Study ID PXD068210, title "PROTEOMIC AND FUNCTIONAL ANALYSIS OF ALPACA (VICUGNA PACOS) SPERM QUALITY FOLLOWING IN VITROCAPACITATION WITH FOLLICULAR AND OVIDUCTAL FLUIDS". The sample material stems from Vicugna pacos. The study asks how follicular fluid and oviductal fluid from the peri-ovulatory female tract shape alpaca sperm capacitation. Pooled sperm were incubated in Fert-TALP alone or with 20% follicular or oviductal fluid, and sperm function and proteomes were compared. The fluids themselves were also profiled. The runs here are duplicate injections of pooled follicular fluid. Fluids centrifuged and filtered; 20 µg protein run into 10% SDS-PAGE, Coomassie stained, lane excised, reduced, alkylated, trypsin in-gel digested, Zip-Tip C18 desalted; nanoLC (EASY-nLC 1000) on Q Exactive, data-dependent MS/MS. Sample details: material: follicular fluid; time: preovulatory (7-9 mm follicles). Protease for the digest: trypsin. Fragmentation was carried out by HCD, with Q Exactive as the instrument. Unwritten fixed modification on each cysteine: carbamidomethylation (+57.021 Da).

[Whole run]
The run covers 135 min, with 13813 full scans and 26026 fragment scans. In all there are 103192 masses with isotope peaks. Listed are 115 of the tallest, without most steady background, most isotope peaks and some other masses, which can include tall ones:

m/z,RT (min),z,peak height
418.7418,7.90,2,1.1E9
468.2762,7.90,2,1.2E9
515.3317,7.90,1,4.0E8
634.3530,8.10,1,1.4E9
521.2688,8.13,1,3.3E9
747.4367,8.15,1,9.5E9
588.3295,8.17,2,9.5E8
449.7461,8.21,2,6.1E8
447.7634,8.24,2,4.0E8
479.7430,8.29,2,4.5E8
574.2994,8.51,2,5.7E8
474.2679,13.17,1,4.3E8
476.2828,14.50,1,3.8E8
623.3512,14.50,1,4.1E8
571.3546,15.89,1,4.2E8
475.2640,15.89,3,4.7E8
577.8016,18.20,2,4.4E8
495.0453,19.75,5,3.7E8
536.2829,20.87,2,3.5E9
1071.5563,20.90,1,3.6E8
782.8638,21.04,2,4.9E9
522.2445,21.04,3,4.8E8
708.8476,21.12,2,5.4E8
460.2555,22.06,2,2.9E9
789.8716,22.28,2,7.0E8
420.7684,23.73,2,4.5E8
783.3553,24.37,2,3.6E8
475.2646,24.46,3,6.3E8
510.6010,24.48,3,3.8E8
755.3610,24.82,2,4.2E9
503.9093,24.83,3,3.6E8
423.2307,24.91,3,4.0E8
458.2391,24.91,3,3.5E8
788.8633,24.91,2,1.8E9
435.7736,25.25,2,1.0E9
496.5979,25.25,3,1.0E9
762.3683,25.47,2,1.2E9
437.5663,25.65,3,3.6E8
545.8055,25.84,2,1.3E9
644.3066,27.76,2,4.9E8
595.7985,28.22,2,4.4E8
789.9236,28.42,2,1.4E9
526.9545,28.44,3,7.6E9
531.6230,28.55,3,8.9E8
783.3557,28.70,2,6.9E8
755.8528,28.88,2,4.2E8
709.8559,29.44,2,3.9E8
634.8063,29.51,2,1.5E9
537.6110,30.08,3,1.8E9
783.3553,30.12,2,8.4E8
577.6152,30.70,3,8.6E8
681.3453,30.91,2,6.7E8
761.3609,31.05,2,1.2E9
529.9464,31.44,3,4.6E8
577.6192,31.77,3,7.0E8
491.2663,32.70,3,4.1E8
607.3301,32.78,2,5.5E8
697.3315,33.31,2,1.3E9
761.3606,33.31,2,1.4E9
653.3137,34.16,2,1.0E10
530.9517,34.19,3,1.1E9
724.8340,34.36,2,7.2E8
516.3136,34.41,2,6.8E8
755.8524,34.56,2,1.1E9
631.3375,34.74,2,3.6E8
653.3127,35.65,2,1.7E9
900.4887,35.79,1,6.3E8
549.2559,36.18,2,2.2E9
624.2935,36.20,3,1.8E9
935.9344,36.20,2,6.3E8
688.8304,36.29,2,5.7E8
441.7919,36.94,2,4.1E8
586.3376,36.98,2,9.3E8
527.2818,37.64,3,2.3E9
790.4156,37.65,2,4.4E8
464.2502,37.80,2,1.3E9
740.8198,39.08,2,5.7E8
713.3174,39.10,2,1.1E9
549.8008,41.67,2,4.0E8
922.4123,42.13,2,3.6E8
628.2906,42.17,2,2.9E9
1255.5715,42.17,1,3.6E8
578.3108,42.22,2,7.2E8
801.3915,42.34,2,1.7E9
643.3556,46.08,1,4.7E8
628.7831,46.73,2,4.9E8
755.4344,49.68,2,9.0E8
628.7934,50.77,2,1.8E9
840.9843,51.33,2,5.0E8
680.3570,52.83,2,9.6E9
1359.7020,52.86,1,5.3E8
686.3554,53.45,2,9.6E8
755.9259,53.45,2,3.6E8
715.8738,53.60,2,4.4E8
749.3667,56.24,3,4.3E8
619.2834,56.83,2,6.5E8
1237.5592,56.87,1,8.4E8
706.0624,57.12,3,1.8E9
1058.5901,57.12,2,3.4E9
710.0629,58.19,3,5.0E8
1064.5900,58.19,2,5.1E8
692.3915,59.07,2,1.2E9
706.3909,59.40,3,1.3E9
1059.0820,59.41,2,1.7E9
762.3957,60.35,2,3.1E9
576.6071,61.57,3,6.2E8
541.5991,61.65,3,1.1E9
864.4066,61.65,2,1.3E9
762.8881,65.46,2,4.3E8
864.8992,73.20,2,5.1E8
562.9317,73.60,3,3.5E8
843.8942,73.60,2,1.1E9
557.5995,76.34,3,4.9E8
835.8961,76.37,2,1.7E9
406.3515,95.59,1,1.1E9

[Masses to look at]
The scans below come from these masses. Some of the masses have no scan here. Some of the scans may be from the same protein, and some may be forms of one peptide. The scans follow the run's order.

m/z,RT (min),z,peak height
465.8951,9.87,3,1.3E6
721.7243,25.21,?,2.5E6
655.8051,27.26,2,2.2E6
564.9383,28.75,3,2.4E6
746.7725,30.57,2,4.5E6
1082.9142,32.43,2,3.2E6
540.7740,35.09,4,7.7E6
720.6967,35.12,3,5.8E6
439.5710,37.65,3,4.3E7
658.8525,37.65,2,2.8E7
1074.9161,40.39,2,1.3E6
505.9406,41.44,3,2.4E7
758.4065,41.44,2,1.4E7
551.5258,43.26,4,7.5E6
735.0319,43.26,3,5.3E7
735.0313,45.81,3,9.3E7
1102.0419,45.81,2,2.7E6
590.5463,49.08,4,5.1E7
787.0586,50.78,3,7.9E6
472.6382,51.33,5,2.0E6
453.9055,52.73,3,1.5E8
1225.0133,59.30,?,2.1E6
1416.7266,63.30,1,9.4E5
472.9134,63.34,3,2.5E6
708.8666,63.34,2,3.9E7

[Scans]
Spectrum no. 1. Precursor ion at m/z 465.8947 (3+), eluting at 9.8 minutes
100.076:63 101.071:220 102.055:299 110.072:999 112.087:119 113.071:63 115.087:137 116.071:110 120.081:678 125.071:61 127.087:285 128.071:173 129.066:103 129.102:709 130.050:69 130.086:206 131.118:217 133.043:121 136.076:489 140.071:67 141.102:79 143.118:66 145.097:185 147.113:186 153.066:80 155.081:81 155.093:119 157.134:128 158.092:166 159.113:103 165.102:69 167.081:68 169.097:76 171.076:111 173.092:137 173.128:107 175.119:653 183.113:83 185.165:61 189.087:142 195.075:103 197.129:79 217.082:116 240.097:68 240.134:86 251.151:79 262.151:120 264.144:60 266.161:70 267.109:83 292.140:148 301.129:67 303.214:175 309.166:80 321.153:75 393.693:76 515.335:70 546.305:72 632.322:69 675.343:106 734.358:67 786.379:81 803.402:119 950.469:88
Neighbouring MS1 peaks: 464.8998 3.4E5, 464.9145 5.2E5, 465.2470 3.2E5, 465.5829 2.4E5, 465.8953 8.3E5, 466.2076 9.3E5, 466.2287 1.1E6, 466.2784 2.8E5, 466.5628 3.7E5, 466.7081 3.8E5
Assignments: imm(F) at 120.081, y1 at 175.119, imm(E) at 102.055, imm(Q) at 101.071, y2 at 303.214, y1-17 at 158.092, imm(C(cam)) at 133.043, imm(R-17) at 112.087, y6 at 803.402, y5 at 675.343, y7 at 950.469, y6-17 at 786.379, y6-17^2 at 393.693, y4 at 546.305
Call: LCTAFQENEKR
Confidence: confident, 99%
Competing matches: none in contention

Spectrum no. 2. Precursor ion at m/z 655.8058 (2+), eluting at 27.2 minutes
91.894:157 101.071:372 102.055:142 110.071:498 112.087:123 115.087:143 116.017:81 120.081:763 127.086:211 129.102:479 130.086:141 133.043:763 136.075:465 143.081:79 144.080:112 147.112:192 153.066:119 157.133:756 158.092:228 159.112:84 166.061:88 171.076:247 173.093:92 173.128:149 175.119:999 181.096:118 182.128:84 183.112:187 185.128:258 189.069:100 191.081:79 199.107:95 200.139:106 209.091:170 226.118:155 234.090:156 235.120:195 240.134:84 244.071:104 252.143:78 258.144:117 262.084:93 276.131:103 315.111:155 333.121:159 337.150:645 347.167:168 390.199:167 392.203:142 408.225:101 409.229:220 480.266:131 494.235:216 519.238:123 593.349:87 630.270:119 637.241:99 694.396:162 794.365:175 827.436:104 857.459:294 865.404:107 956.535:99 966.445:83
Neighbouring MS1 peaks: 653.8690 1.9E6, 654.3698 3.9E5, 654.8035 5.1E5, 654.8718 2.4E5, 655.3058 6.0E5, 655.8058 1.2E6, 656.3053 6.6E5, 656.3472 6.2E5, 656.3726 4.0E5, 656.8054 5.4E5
Assignments: imm(F) at 120.081, imm(C(cam)) at 133.043, a2 at 157.133, y1-18 at 129.102, imm(Q) at 101.071, b2 at 185.128, y1 at 147.112, y6 at 794.365, y3 at 390.199, int CTA at 333.121, int CTA-18 at 315.111, imm(E) at 102.055, y1-17 at 130.086, y4 at 519.238, y5-17 at 630.270, y2-18 at 258.144, y7 at 865.404, y8 at 966.445
Call: ALCTAFQENEK
Confidence: probable, 95%
Competing matches: none in contention

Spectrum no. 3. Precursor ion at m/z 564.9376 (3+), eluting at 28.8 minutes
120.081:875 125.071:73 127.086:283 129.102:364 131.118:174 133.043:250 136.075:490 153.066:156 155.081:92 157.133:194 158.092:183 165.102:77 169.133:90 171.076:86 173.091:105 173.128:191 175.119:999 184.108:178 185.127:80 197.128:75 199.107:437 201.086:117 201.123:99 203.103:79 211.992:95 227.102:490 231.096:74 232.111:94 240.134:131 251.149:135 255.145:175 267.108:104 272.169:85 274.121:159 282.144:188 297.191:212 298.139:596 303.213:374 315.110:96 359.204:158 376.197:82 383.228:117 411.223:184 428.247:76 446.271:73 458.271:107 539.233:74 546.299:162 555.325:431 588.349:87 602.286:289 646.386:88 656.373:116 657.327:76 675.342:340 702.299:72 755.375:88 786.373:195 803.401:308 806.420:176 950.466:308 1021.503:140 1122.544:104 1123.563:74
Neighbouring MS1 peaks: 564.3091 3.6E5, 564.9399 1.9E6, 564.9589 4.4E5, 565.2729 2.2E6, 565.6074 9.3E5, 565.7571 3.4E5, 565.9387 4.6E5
Against scan 1, the neutral mass is about 297.13 Da heavier. Shared peaks include scan 1's y1, y2, y4, y5, y6 and y7.
Assignments: y1 at 175.119, imm(F) at 120.081, b3 at 298.139, b2 at 227.102, a2 at 199.107, y2 at 303.213, y5 at 675.342, y7 at 950.466, y6 at 803.401, imm(C(cam)) at 133.043, y6-17 at 786.373, int AL-28 at 157.133, b4 at 411.223, y1-17 at 158.092, y4 at 546.299, int LC at 274.121, y8 at 1021.503, a4 at 383.228, int EA at 201.086, int TA at 173.091, y9 at 1122.544, int TA-18 at 155.081, int AL at 185.127, y5-18 at 657.327
Call: PEALCTAFQENEKR
Confidence: confident, 99%
Competing matches: none in contention

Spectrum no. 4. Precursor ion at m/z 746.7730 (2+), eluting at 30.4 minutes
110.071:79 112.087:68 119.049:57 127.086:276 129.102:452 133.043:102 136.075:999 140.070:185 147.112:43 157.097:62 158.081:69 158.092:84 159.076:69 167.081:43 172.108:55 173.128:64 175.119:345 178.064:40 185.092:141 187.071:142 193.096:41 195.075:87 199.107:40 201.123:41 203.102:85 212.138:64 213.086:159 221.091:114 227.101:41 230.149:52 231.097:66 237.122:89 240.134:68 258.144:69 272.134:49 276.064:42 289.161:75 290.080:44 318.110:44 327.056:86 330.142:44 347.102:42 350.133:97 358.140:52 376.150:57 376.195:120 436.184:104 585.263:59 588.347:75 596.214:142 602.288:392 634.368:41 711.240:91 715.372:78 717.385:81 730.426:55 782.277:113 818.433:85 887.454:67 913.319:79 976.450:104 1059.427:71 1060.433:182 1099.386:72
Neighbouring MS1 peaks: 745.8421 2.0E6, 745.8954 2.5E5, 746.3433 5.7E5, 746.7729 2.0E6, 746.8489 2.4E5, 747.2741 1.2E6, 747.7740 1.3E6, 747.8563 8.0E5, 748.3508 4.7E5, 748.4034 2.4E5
Assignments: imm(Y) at 136.075, y1-18 at 129.102, b2-18 at 213.086, y4 at 596.214, y6 at 782.277, y3 at 436.184, imm(C(cam)) at 133.043, int YGE at 350.133, y5 at 711.240, a2 at 203.102, y7 at 913.319, y9 at 1099.386, y2-18 at 258.144, b2 at 231.097, b3-18 at 376.150, int GEM at 318.110, y1 at 147.112, int ADC at 347.102
Call: ETYGEMADCCEK
Confidence: confident, 99%
Competing matches: none in contention

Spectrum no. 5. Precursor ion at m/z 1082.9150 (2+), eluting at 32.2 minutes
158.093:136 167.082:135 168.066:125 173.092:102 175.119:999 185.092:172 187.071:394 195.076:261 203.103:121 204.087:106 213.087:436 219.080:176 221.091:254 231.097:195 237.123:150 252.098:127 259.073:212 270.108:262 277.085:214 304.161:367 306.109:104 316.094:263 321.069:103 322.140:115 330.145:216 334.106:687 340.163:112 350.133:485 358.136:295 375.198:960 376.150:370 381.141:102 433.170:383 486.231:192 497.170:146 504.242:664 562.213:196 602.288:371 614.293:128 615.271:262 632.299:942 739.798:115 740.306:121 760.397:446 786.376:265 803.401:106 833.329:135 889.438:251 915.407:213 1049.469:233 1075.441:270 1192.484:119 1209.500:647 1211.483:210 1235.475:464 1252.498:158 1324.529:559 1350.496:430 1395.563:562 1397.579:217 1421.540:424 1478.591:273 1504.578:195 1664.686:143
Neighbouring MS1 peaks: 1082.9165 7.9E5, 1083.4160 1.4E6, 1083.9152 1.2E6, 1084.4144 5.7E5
Assignments: no assignments
Call: no peptide assigned

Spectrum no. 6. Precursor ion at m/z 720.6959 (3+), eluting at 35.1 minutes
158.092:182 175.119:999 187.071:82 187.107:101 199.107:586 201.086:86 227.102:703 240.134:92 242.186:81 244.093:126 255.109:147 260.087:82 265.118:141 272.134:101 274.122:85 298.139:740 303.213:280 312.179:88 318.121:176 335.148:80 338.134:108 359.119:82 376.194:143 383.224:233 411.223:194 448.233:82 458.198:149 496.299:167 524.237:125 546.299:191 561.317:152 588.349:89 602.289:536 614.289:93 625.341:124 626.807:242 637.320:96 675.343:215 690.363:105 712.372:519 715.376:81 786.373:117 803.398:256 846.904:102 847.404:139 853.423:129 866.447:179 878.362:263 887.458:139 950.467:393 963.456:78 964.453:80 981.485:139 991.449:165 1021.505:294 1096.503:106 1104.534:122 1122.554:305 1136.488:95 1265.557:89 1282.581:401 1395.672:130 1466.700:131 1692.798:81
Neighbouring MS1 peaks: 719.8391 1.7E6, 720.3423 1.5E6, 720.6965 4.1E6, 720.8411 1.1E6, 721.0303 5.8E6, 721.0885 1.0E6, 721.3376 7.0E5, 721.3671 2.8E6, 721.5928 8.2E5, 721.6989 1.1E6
Compared with scan 3, this peptide measures about 467.27 Da heavier. Shared peaks include scan 3's y1, y2, y4, y5, y6, y7, y8 and y9.
Assignments: y1 at 175.119, int PEA at 298.139, y10 at 1282.581, y7 at 950.467, y9 at 1122.554, y8 at 1021.505, y2 at 303.213, y6 at 803.398, y5 at 675.343, int PEAL at 411.223, y4 at 546.299, y1-17 at 158.092, y14^2 isotope at 847.404, y12 at 1466.700, y11 at 1395.672, int PEPEA at 524.237, y9-18 at 1104.534, y6-17 at 786.373, y14^2 at 846.904, int PEPEAL at 637.320, y10-17 at 1265.557, y14 at 1692.798, b2 at 242.186
Call: LKPEPEALCTAFQENEKR
Confidence: confident, 99%
Competing matches: none in contention
Apparently also in the isolation window: ADRDQYELLCR (2+), giving b2 at 187.071, y2 at 335.148, y3 at 448.233, b4 at 458.198, y4 at 561.317, y5 at 690.363, y6 at 853.423, b7 at 878.362, y7 at 981.485, b8 at 991.449, y8 at 1096.503

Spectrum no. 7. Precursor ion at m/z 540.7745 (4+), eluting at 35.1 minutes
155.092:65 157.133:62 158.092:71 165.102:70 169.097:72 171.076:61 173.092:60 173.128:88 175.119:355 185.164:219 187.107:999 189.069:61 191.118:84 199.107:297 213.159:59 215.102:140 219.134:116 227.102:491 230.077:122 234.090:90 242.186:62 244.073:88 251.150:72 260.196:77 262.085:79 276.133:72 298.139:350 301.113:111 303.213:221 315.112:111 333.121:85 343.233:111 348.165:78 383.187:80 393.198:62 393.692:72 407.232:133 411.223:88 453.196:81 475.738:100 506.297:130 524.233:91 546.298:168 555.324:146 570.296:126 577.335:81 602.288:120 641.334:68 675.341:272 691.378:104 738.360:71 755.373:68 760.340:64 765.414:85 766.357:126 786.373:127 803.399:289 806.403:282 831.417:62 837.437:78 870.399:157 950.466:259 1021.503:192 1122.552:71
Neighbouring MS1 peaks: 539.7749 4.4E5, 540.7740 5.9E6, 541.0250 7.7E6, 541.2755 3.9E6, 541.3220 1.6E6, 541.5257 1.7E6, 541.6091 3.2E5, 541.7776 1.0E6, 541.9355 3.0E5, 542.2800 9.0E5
Same neutral mass as scan 6, at another charge and at about the same time. Shared peaks include that scan's y1, y2, y4, y5, y6, y7, y8 and y9.
Assignments: y1 at 175.119, int PEA at 298.139, y6 at 803.399, y5 at 675.341, y7 at 950.466, y2 at 303.213, y8 at 1021.503, y4 at 546.298, y6-17 at 786.373, b10^2 at 570.296, int CTA-18 at 315.112, y7^2 at 475.738, int PEPEA at 524.233, int PEAL at 411.223, b7 at 765.414, int CTA at 333.121, int PEPE at 453.196, y6-17^2 at 393.692, y9 at 1122.552, y1-17 at 158.092, b2 at 242.186, y6-18^2 at 393.198
Call: LKPEPEALCTAFQENEKR
Confidence: confident, 99%
Competing matches: none in contention

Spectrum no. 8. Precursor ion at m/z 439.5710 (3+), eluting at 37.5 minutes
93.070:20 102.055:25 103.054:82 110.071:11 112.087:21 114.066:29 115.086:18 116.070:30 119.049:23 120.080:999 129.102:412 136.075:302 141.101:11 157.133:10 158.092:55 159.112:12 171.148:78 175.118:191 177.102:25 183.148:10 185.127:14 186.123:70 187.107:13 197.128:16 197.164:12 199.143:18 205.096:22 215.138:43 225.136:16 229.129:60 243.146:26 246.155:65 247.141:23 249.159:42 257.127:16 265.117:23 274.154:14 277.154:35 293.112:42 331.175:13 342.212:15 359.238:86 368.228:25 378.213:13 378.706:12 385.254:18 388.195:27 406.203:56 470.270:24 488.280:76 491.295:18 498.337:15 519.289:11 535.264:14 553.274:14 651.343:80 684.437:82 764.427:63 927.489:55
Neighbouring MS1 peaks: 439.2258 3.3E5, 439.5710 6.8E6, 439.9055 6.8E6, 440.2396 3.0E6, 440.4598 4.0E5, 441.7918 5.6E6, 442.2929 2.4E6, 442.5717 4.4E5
Assignments: imm(F) at 120.080, imm(Y) at 136.075, y1 at 175.118, y3 at 359.238, y5 at 651.343, y4 at 488.280, int GK at 186.123, y2 at 246.155, y6 at 764.427, y2-17 at 229.129, y7 at 927.489, y1-17 at 158.092, int YL-28 at 249.159, int YE at 293.112, int YL at 277.154, int GGK at 243.146, imm(E) at 102.055, a2 at 177.102, y4-18 at 470.270, int YE-28 at 265.117, b2 at 205.096, imm(R-17) at 112.087, y3-17 at 342.212, b5-18 at 535.264, int IA at 185.127, b5 at 553.274, y8-18^2 at 519.289, int IA-28 at 157.133
Call: FGGKYLYEIAR
Confidence: confident, 99%
Competing matches: none in contention

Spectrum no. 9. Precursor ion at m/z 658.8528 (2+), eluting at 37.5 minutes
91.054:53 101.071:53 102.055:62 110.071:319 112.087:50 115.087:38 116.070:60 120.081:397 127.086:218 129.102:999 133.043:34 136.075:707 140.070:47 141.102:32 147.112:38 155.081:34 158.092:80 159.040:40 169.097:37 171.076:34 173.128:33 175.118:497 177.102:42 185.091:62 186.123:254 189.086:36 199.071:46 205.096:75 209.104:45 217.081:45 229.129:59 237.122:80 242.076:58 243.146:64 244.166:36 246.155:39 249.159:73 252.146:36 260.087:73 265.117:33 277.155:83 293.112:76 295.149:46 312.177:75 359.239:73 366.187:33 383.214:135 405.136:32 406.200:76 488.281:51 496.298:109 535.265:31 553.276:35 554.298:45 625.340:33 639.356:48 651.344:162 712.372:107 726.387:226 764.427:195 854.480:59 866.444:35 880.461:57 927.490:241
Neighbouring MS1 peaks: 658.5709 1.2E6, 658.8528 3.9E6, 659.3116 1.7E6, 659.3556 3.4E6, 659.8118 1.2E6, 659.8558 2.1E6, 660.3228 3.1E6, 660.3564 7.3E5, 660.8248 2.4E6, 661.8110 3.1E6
The same neutral mass as scan 8, at another charge and at about the same time. Recurring here: scan 8's b5, y1, y2, y3, y4, y5, y6 and y7.
Assignments: imm(Y) at 136.075, y1 at 175.118, imm(F) at 120.081, y7 at 927.490, y6 at 764.427, y5 at 651.344, y1-17 at 158.092, b2 at 205.096, y3 at 359.239, int GGK at 243.146, imm(E) at 102.055, y2-17 at 229.129, y4 at 488.281, imm(R-17) at 112.087, a2 at 177.102, y2 at 246.155, b5 at 553.276, b5-18 at 535.265
Call: FGGKYLYEIAR
Confidence: confident, 99%
Competing matches: none in contention

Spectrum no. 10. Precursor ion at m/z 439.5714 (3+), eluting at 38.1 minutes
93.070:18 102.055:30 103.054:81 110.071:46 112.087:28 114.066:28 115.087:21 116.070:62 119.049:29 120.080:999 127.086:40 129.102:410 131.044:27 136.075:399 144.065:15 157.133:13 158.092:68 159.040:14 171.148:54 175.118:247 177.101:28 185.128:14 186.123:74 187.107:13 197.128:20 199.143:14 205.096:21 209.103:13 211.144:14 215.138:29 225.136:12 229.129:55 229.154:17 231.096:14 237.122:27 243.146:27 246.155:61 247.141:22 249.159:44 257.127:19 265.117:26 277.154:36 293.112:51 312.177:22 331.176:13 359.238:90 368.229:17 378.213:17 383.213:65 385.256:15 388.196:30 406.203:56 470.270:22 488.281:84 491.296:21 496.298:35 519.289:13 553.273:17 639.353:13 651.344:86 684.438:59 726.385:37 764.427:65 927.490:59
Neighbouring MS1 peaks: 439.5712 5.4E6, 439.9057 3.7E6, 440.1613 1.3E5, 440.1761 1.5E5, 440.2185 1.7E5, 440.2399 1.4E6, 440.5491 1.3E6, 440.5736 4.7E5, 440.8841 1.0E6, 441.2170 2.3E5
The same precursor as scan 8. The peaks in common include that scan's b5, y1, y2, y3, y4, y5, y6 and y7.
Assignments: imm(F) at 120.080, imm(Y) at 136.075, y1 at 175.118, y3 at 359.238, y5 at 651.344, y4 at 488.281, int GK at 186.123, y1-17 at 158.092, y6 at 764.427, y2 at 246.155, y7 at 927.490, int GGKY at 406.203, y2-17 at 229.129, int YE at 293.112, int YL-28 at 249.159, int YL at 277.154, imm(E) at 102.055, imm(R-17) at 112.087, a2 at 177.101, int GGK at 243.146, int YE-28 at 265.117, y4-18 at 470.270, b2 at 205.096, b5 at 553.273, int IA at 185.128, int IA-28 at 157.133, y8-18^2 at 519.289
Call: FGGKYLYEIAR
Confidence: confident, 99%
Competing matches: none in contention

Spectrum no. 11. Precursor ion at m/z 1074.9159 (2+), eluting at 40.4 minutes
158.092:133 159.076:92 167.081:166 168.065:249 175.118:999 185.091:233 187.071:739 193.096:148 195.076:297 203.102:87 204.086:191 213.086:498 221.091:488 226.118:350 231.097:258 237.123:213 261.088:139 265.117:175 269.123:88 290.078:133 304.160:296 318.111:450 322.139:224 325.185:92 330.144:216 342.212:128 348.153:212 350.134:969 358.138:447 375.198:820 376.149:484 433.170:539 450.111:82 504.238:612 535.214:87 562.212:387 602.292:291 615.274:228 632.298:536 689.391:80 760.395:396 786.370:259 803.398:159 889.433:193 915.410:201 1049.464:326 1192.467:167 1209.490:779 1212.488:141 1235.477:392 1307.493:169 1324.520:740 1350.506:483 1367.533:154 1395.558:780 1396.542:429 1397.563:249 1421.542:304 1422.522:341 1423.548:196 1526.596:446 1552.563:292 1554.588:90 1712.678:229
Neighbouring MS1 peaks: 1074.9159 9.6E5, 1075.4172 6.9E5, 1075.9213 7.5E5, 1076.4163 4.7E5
Assignments: no assignments
Call: unknown

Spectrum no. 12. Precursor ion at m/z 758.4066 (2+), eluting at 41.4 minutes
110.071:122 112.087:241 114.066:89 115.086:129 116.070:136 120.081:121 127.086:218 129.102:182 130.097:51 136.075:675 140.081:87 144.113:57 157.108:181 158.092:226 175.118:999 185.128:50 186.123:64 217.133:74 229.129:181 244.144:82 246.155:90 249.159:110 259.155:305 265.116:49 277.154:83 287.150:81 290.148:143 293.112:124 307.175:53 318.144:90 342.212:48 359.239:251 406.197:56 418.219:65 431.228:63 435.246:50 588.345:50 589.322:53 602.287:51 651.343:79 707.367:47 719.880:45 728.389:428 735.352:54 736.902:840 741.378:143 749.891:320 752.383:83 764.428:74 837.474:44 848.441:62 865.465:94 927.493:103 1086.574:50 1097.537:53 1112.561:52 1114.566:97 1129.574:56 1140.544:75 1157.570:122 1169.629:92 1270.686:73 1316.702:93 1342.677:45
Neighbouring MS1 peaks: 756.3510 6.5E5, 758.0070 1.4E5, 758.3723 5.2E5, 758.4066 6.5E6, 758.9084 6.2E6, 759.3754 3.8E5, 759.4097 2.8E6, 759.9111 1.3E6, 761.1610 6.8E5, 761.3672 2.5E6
Compared with scan 10, this peptide measures about 199.11 Da heavier. Recurring here: that scan's y1, y2, y3, y5, y6 and y7. Shifted by that mass: that scan's b5 to 752.383 (b6 here).
Assignments: y1 at 175.118, imm(Y) at 136.075, p-17^2 at 749.891, y3 at 359.239, imm(R-17) at 112.087, y1-17 at 158.092, y1-18 at 157.108, y2-17 at 229.129, int YE at 293.112, b9 at 1157.570, imm(F) at 120.081, int YL-28 at 249.159, y7 at 927.493, b7 at 865.465, y2 at 246.155, int YL at 277.154, b6 at 752.383, b2-17 at 287.150, y5 at 651.343, b9-17 at 1140.544, y6 at 764.428, b4 at 418.219, b7-17 at 848.441, int LYE at 406.197, a9 at 1129.574, b6-17 at 735.352, b5 at 589.322, int IA at 185.128, int YE-28 at 265.116, y3-17 at 342.212, y11-17 at 1342.677, a7 at 837.474
Call: RFGGK(carb)YLYEIAR
Confidence: probable, 90%
Competing matches: none in contention

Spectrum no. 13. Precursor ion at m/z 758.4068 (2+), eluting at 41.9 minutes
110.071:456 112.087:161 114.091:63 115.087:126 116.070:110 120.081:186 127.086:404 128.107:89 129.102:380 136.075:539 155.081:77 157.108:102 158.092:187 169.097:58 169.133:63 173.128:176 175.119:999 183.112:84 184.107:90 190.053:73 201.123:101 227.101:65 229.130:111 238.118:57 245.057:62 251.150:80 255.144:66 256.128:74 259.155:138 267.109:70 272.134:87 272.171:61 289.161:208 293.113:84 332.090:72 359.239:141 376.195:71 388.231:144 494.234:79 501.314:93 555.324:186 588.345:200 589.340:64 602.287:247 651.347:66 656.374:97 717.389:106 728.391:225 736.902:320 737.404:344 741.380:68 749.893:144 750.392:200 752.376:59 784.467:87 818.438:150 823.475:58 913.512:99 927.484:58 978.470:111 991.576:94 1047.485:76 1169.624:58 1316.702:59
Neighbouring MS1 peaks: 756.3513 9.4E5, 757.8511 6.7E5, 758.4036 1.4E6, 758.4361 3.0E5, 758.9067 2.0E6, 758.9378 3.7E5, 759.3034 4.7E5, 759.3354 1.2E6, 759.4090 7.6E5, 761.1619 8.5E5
The same precursor as scan 12. A modification may sit on another residue here, which would move the fragments between the two sites. Recurring here: that scan's b6, y1, y3, y5 and y7.
Assignments: y1 at 175.119, imm(Y) at 136.075, p-17^2 isotope at 750.392, y1-17 at 158.092, imm(F) at 120.081, imm(R-17) at 112.087, p-17^2 at 749.893, y3 at 359.239, y2-17 at 229.130, y1-18 at 157.108, y5 at 651.347, b6 at 752.376, y11 at 1316.702, y7 at 927.484, y10 at 1169.624
Call: (carb)-RFGGKYLYEIAR
Confidence: likely, 75%
Competing matches: RFGGK(carb)YLYEIAR, unlikely, 10%
Positional isomers that this scan does not fully resolve.

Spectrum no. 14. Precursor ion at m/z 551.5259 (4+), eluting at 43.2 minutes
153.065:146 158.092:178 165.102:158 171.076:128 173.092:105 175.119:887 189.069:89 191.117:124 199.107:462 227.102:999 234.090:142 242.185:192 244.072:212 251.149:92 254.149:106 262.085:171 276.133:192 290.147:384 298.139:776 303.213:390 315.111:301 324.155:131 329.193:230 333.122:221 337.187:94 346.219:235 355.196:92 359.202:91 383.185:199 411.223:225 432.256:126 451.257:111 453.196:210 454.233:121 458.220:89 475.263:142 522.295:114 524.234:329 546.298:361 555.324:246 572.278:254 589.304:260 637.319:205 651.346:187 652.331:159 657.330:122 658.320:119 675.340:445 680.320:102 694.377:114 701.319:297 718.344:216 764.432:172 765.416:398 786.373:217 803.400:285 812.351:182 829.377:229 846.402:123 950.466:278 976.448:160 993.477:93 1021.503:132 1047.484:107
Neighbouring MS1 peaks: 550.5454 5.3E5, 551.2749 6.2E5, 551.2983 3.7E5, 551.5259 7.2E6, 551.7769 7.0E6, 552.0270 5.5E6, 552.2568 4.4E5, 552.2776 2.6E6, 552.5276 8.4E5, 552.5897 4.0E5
Relative to scan 7, this peptide measures about 43.01 Da heavier. The peaks in common include that scan's b2, b7 and y1. Shifted by that mass: scan 7's y2 to 346.219, y4 to 589.304, y5 to 718.344, y6 to 846.402, y7 to 993.477.
Assignments: y1 at 175.119, int PEA at 298.139, b7 at 765.416, int PEPEA at 524.234, int CTA-18 at 315.111, y5-17 at 701.319, y4 at 589.304, y4-17 at 572.278, y2 at 346.219, y2-17 at 329.193, y6-17 at 829.377, int PEAL at 411.223, int CTA at 333.122, y5 at 718.344, int PEPE at 453.196, int PEPEAL at 637.319, b2 at 242.185, y1-17 at 158.092, y7-17 at 976.448, y2-17^2 at 165.102, y3 at 475.263, b9-17 at 1021.503, int PEP at 324.155, y6 at 846.402, b6 at 694.377, b4-17 at 451.257, y8-17 at 1047.484, int KPE-18 at 337.187, y7 at 993.477, int KPE at 355.196
Call: LKPEPEALCTAFQENEK(carb)R
Confidence: likely, 80%
Competing matches: none in contention

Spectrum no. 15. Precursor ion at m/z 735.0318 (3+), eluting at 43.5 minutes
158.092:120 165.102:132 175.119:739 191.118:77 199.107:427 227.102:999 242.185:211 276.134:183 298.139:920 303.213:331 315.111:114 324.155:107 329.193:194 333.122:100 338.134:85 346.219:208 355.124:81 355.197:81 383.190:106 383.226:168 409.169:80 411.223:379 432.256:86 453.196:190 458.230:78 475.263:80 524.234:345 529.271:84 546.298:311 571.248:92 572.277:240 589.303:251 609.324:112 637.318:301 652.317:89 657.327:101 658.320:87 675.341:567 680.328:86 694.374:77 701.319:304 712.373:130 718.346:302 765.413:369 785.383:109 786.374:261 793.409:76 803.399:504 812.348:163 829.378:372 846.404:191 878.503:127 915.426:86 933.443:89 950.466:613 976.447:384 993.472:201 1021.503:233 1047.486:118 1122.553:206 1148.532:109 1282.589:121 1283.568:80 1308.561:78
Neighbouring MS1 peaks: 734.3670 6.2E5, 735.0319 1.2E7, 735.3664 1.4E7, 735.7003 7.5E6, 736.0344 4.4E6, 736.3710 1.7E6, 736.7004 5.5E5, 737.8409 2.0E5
Assignments: int PEA at 298.139, y1 at 175.119, y7-17 at 976.447, int PEAL at 411.223, y6-17 at 829.378, b7 at 765.413, int PEPEA at 524.234, y5-17 at 701.319, y5 at 718.346, int PEPEAL at 637.318, y4 at 589.303, y4-17 at 572.277, b9-17 at 1021.503, b2 at 242.185, y2 at 346.219, b10-17 at 1122.553, y7 at 993.472, y2-17 at 329.193, y6 at 846.404, int PEPE at 453.196, y2-17^2 at 165.102, b8 at 878.503, y1-17 at 158.092, y8-17 at 1047.486, int CTA-18 at 315.111, y9-17 at 1148.532, int PEP at 324.155, int CTA at 333.122, int KPE at 355.197, y3 at 475.263, y10-17 at 1308.561, y3-17 at 458.230, b6 at 694.374
Call: LKPEPEALCTAFQENEK(carb)R
Confidence: possible, 45%
Competing matches: none in contention

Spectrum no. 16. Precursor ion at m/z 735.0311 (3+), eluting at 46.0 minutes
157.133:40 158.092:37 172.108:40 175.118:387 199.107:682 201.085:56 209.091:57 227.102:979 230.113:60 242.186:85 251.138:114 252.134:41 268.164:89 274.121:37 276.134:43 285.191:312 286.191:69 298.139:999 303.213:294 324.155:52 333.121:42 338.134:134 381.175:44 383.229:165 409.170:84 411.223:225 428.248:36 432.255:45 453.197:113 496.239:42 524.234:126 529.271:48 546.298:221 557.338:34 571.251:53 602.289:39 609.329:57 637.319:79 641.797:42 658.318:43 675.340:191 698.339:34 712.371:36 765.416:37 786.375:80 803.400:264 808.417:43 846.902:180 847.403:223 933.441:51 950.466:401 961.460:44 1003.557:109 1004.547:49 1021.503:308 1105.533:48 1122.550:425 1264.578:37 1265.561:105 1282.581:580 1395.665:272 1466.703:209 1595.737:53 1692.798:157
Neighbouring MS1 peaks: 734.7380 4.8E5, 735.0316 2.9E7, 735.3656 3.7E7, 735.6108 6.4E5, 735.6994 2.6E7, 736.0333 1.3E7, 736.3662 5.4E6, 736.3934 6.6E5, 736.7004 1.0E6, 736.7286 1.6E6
Against scan 7, this peptide measures about 43.00 Da heavier. Recurring here: that scan's y1, y2, y4, y5, y6, y7, y8 and y9. Moved by the same mass: that scan's b2 to 285.191, b7 to 808.417.
Assignments: int PEA at 298.139, int PE at 227.102, int PE-28 at 199.107, y10 at 1282.581, y9 at 1122.550, y7 at 950.466, y1 at 175.118, b2 at 285.191, y8 at 1021.503, y2 at 303.213, y11 at 1395.665, y6 at 803.400, int PEAL at 411.223, y14^2 isotope at 847.403, y4 at 546.298, y12 at 1466.703, y5 at 675.340, y14^2 at 846.902, y14 at 1692.798, int PEPEA at 524.234, int PEPE at 453.197, y10-17 at 1265.561, b2-17 at 268.164, y6-17 at 786.375, int PEPEAL at 637.319, int PE-18 at 209.091, int EA at 201.085, y13 at 1595.737, int PEALC at 571.251, int PEP at 324.155, y7-17 at 933.441, y9-17 at 1105.533, y4-17 at 529.271, y3 at 432.255, y5-17 at 658.318, b7 at 808.417, int FQ at 276.134, int CTA at 333.121, y10^2 at 641.797, y1-17 at 158.092, int LC at 274.121, y10-18 at 1264.578, y11^2 at 698.339
Call: LK(carb)PEPEALCTAFQENEKR
Confidence: probable, 90%
Competing matches: none in contention

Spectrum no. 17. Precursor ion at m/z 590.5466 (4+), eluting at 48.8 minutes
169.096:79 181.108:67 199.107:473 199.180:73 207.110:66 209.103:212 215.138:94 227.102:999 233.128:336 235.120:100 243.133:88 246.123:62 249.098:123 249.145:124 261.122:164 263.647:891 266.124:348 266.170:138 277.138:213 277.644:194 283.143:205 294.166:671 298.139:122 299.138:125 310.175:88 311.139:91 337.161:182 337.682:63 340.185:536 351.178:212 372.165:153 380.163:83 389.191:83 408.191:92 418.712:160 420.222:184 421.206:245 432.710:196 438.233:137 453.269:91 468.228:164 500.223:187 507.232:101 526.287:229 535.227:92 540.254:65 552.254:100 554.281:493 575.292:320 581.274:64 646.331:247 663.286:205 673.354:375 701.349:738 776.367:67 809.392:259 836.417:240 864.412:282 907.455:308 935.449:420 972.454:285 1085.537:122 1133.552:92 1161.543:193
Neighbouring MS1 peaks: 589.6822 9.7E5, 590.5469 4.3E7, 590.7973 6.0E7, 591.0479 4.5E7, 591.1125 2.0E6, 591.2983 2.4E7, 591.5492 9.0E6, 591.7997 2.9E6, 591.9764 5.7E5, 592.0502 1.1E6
Assignments: b5 at 701.349, b2 at 294.166, int PEL at 340.185, b4 at 554.281, b7 at 935.449, a5 at 673.354, y4 at 575.292, a7 at 907.455, y7 at 972.454, b6 at 864.412, y6 at 809.392, y5 at 646.331, y3-17 at 421.206, a6 at 836.417, a4 at 526.287, b2-17 at 277.138, b5^2 at 351.178, b6^2 at 432.710, b4^2 at 277.644, b9 at 1161.543, int YAHQ at 500.223, y3-18 at 420.222, int AHQ at 337.161, b7^2 at 468.228, int YAH at 372.165, a2 at 266.170, y3 at 438.233, y8 at 1085.537, int APE at 298.139, int YYAH at 535.227, a9 at 1133.552, int PYF at 408.191, int PELL at 453.269, y2 at 310.175, b9^2 at 581.274
Call: RHPYFYAPELLYYAHQYK
Confidence: confident, 99%
Competing matches: none in contention

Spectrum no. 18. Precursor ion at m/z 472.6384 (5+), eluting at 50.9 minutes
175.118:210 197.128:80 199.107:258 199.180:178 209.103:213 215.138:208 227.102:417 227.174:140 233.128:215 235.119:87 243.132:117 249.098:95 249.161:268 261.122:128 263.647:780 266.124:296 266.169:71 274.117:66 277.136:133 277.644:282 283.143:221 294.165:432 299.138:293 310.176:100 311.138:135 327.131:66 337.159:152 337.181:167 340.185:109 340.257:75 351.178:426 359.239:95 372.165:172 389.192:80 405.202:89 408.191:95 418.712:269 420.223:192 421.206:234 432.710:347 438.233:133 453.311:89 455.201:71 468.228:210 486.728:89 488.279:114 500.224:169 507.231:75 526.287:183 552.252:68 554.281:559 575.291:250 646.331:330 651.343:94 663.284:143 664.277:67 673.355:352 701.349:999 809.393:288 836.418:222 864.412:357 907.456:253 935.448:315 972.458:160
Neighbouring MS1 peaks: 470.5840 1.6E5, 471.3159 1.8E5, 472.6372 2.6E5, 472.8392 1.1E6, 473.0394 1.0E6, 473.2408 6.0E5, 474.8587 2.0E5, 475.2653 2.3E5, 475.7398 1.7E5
The same neutral mass as scan 17, at another charge, but 2 min later. The peaks in common include that scan's b7, b7^2, y2, y3, y4, y5, y6 and y7.
Assignments: b5 at 701.349, b4 at 554.281, b2 at 294.165, b5^2 at 351.178, int PE at 227.102, b6 at 864.412, a5 at 673.355, b6^2 at 432.710, y5 at 646.331, b7 at 935.448, int HQ at 266.124, int YY-28 at 299.138, y6 at 809.393, b4^2 at 277.644, int PE-28 at 199.107, a7 at 907.456, y4 at 575.291, y3-17 at 421.206, a6 at 836.418, int YF-28 at 283.143, int PY-28 at 233.128, int AH at 209.103, b7^2 at 468.228, int EL-28 at 215.138, y3-18 at 420.223, a4 at 526.287, int LL-28 at 199.180, int YAH at 372.165, int YAHQ at 500.224, y7 at 972.458, int AHQ at 337.159, int LL at 227.174, int YF at 311.138, b2-17 at 277.136, y3 at 438.233, int PY at 261.122, int EL at 243.132, int PEL at 340.185, y2 at 310.176, int PYF at 408.191, y6^2 at 405.202, y7^2 at 486.728, int HP at 235.119, a2 at 266.169, int YY at 327.131
Call: RHPYFYAPELLYYAHQYK
Confidence: confident, 99%
Competing matches: none in contention

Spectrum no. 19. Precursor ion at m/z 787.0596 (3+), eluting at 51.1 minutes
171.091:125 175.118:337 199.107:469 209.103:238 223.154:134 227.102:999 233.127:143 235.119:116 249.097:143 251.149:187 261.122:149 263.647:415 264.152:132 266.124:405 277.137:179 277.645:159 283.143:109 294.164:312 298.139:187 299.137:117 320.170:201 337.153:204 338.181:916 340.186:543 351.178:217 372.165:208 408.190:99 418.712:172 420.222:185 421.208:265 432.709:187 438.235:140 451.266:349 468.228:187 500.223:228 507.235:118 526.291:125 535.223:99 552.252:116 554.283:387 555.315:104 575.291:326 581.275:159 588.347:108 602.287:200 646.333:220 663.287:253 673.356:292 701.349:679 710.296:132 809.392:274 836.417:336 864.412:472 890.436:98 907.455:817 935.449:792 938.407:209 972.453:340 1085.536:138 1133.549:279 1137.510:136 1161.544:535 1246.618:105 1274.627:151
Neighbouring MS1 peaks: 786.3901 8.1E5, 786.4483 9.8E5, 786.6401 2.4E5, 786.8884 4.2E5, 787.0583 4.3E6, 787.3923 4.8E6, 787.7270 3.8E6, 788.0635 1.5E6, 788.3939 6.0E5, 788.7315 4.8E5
Same neutral mass as scan 17, at another charge, but 2 min later. The peaks in common include scan 17's b9, b9^2, y3, y4, y5, y6, y7 and y8.
Assignments: a7 at 907.455, b7 at 935.449, b5 at 701.349, int PEL at 340.186, b9 at 1161.544, b6 at 864.412, b4 at 554.283, y7 at 972.453, a6 at 836.417, y4 at 575.291, b2 at 294.164, a5 at 673.356, a9 at 1133.549, y6 at 809.392, y3-17 at 421.208, int YAHQ at 500.223, y5 at 646.333, b5^2 at 351.178, int YAH at 372.165, b7^2 at 468.228, int APE at 298.139, b6^2 at 432.709, y3-18 at 420.222, b2-17 at 277.137, b9^2 at 581.275, b4^2 at 277.645, b10 at 1274.627, y3 at 438.235, y8 at 1085.536, int PYF at 408.190
Call: RHPYFYAPELLYYAHQYK
Confidence: confident, 99%
Competing matches: none in contention

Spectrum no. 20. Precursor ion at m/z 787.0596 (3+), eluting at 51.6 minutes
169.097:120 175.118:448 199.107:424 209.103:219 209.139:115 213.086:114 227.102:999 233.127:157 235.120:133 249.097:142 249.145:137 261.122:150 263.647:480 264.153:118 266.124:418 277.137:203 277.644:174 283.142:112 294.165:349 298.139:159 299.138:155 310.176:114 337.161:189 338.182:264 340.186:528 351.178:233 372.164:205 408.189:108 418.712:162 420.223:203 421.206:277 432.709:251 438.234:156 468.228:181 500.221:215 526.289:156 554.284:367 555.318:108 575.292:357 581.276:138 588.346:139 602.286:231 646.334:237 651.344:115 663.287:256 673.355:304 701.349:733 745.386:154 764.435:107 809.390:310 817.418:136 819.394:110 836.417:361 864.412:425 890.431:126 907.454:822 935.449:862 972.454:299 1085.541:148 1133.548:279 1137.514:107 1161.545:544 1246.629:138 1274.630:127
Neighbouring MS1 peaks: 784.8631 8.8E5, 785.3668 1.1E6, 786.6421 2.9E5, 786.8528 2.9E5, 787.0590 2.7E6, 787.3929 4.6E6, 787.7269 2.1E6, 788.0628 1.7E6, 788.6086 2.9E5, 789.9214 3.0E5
Same precursor as scan 19. Recurring here: that scan's b9^2, b10, y3, y4, y5, y6, y7 and y8.
Assignments: b7 at 935.449, a7 at 907.454, b5 at 701.349, b9 at 1161.545, int PEL at 340.186, b6 at 864.412, b4 at 554.284, a6 at 836.417, y4 at 575.292, b2 at 294.165, y6 at 809.390, a5 at 673.355, y7 at 972.454, a9 at 1133.548, y3-17 at 421.206, b6^2 at 432.709, y5 at 646.334, b5^2 at 351.178, int YAHQ at 500.221, int YAH at 372.164, y3-18 at 420.223, b2-17 at 277.137, int AHQ at 337.161, b7^2 at 468.228, b4^2 at 277.644, int APE at 298.139, y3 at 438.234, a4 at 526.289, y8 at 1085.541, a10 at 1246.629, b9^2 at 581.276, b10 at 1274.630, y2 at 310.176, int PYF at 408.189
Call: RHPYFYAPELLYYAHQYK
Confidence: confident, 99%
Competing matches: none in contention

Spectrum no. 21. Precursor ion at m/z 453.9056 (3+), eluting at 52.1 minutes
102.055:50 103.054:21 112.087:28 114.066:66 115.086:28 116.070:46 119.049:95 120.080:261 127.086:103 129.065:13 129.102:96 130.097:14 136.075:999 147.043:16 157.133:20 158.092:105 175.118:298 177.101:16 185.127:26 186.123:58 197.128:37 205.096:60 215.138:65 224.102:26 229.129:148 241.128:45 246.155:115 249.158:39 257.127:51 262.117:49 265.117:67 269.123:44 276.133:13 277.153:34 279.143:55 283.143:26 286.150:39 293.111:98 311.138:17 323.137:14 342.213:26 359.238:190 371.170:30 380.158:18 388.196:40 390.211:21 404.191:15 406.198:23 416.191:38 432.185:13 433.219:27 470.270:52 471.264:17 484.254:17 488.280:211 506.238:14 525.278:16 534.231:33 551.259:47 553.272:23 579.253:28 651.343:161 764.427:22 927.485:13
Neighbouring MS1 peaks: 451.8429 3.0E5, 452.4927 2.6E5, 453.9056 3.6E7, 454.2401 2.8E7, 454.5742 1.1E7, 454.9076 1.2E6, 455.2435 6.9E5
Assignments: no assignments
Call: no confident match

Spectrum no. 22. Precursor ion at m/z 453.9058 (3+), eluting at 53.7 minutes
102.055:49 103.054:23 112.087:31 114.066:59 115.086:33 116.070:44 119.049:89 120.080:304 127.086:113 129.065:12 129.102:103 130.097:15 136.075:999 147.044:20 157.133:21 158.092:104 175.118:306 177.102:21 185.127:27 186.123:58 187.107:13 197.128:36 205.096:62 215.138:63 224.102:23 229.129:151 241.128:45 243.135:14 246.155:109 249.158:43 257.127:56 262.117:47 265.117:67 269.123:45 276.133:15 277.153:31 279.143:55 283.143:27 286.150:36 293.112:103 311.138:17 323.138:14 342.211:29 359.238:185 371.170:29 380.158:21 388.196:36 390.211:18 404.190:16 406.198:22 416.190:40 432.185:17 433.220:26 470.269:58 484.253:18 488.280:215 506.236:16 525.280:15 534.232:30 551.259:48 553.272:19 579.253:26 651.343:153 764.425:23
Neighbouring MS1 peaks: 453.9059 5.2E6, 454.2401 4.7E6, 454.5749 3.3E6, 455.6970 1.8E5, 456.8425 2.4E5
Assignments: no assignments
Call: unknown

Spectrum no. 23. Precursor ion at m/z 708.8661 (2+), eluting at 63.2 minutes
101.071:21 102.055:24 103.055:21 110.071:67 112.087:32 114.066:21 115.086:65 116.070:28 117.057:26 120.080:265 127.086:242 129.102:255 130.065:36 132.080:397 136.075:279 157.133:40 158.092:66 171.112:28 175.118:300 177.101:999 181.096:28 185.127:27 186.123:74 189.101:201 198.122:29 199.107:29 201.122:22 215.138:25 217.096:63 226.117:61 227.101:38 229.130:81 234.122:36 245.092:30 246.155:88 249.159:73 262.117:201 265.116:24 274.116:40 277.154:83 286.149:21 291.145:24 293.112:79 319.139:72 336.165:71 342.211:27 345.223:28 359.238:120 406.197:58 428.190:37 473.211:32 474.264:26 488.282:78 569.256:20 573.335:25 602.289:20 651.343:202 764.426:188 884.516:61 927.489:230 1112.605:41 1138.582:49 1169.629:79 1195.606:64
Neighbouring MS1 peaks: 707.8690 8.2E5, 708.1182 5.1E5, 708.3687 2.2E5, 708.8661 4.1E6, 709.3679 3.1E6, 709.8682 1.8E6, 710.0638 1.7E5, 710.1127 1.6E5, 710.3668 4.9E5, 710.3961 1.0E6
Against scan 10, the neutral mass is about 100.03 Da heavier. The peaks in common include scan 10's y1, y2, y3, y4, y5, y6 and y7.
Assignments: a2 at 177.101, y1 at 175.118, imm(Y) at 136.075, imm(F) at 120.080, y7 at 927.489, y5 at 651.343, b3 at 262.117, y6 at 764.426, y3 at 359.238, y2 at 246.155, int YL at 277.154, y2-17 at 229.130, int YE at 293.112, y4 at 488.282, int YL-28 at 249.159, y1-17 at 158.092, int LYE at 406.197, y8-17 at 1138.582, int IA-28 at 157.133, a3 at 234.122, imm(R-17) at 112.087, int IA at 185.127, y3-17 at 342.211, imm(E) at 102.055, int YE-28 at 265.116, int YLYE at 569.256
Call: FGGK(succ)YLYEIAR
Confidence: probable, 85%
Competing matches: none in contention

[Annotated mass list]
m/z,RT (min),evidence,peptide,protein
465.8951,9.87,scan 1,LCTAFQENEKR,ALB
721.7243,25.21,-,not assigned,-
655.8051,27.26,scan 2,ALCTAFQENEK,ALB
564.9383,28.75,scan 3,PEALCTAFQENEKR,ALB
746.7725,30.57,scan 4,ETYGEMADCCEK,ALB
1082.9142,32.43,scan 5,not assigned,-
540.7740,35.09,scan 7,LKPEPEALCTAFQENEKR,ALB
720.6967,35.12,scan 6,LKPEPEALCTAFQENEKR,ALB
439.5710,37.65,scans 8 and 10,FGGKYLYEIAR,ALB
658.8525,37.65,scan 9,FGGKYLYEIAR,ALB
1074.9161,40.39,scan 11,not assigned,-
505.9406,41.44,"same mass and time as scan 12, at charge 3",RFGGK(carb)YLYEIAR,ALB
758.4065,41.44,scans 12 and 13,RFGGK(carb)YLYEIAR,ALB
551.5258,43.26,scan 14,LKPEPEALCTAFQENEK(carb)R (uncertain),"ALB, if the peptide is right"
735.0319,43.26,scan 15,LKPEPEALCTAFQENEK(carb)R (only a guess),"ALB, if the peptide is right"
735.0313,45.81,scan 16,LK(carb)PEPEALCTAFQENEKR,ALB
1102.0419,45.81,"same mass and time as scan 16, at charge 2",LK(carb)PEPEALCTAFQENEKR,ALB
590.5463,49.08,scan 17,RHPYFYAPELLYYAHQYK,ALB
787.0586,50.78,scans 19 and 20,RHPYFYAPELLYYAHQYK,ALB
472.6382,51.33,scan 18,RHPYFYAPELLYYAHQYK,ALB
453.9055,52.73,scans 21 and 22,not assigned,-
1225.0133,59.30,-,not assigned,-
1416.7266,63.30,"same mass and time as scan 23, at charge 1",FGGK(succ)YLYEIAR,ALB
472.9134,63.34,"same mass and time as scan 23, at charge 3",FGGK(succ)YLYEIAR,ALB
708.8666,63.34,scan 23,FGGK(succ)YLYEIAR,ALB

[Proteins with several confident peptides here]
- Scans 1, 2, 3, 4, 6, 7, 8, 9, 10, 12, 13, 16, 17, 18, 19, 20 and 23: 8 peptides of Albumin (ALB, A0A6I9IHM8). These scans cover residues 106-117 and 139-185 of its 607 residues. Scans 14 and 15 may belong here too.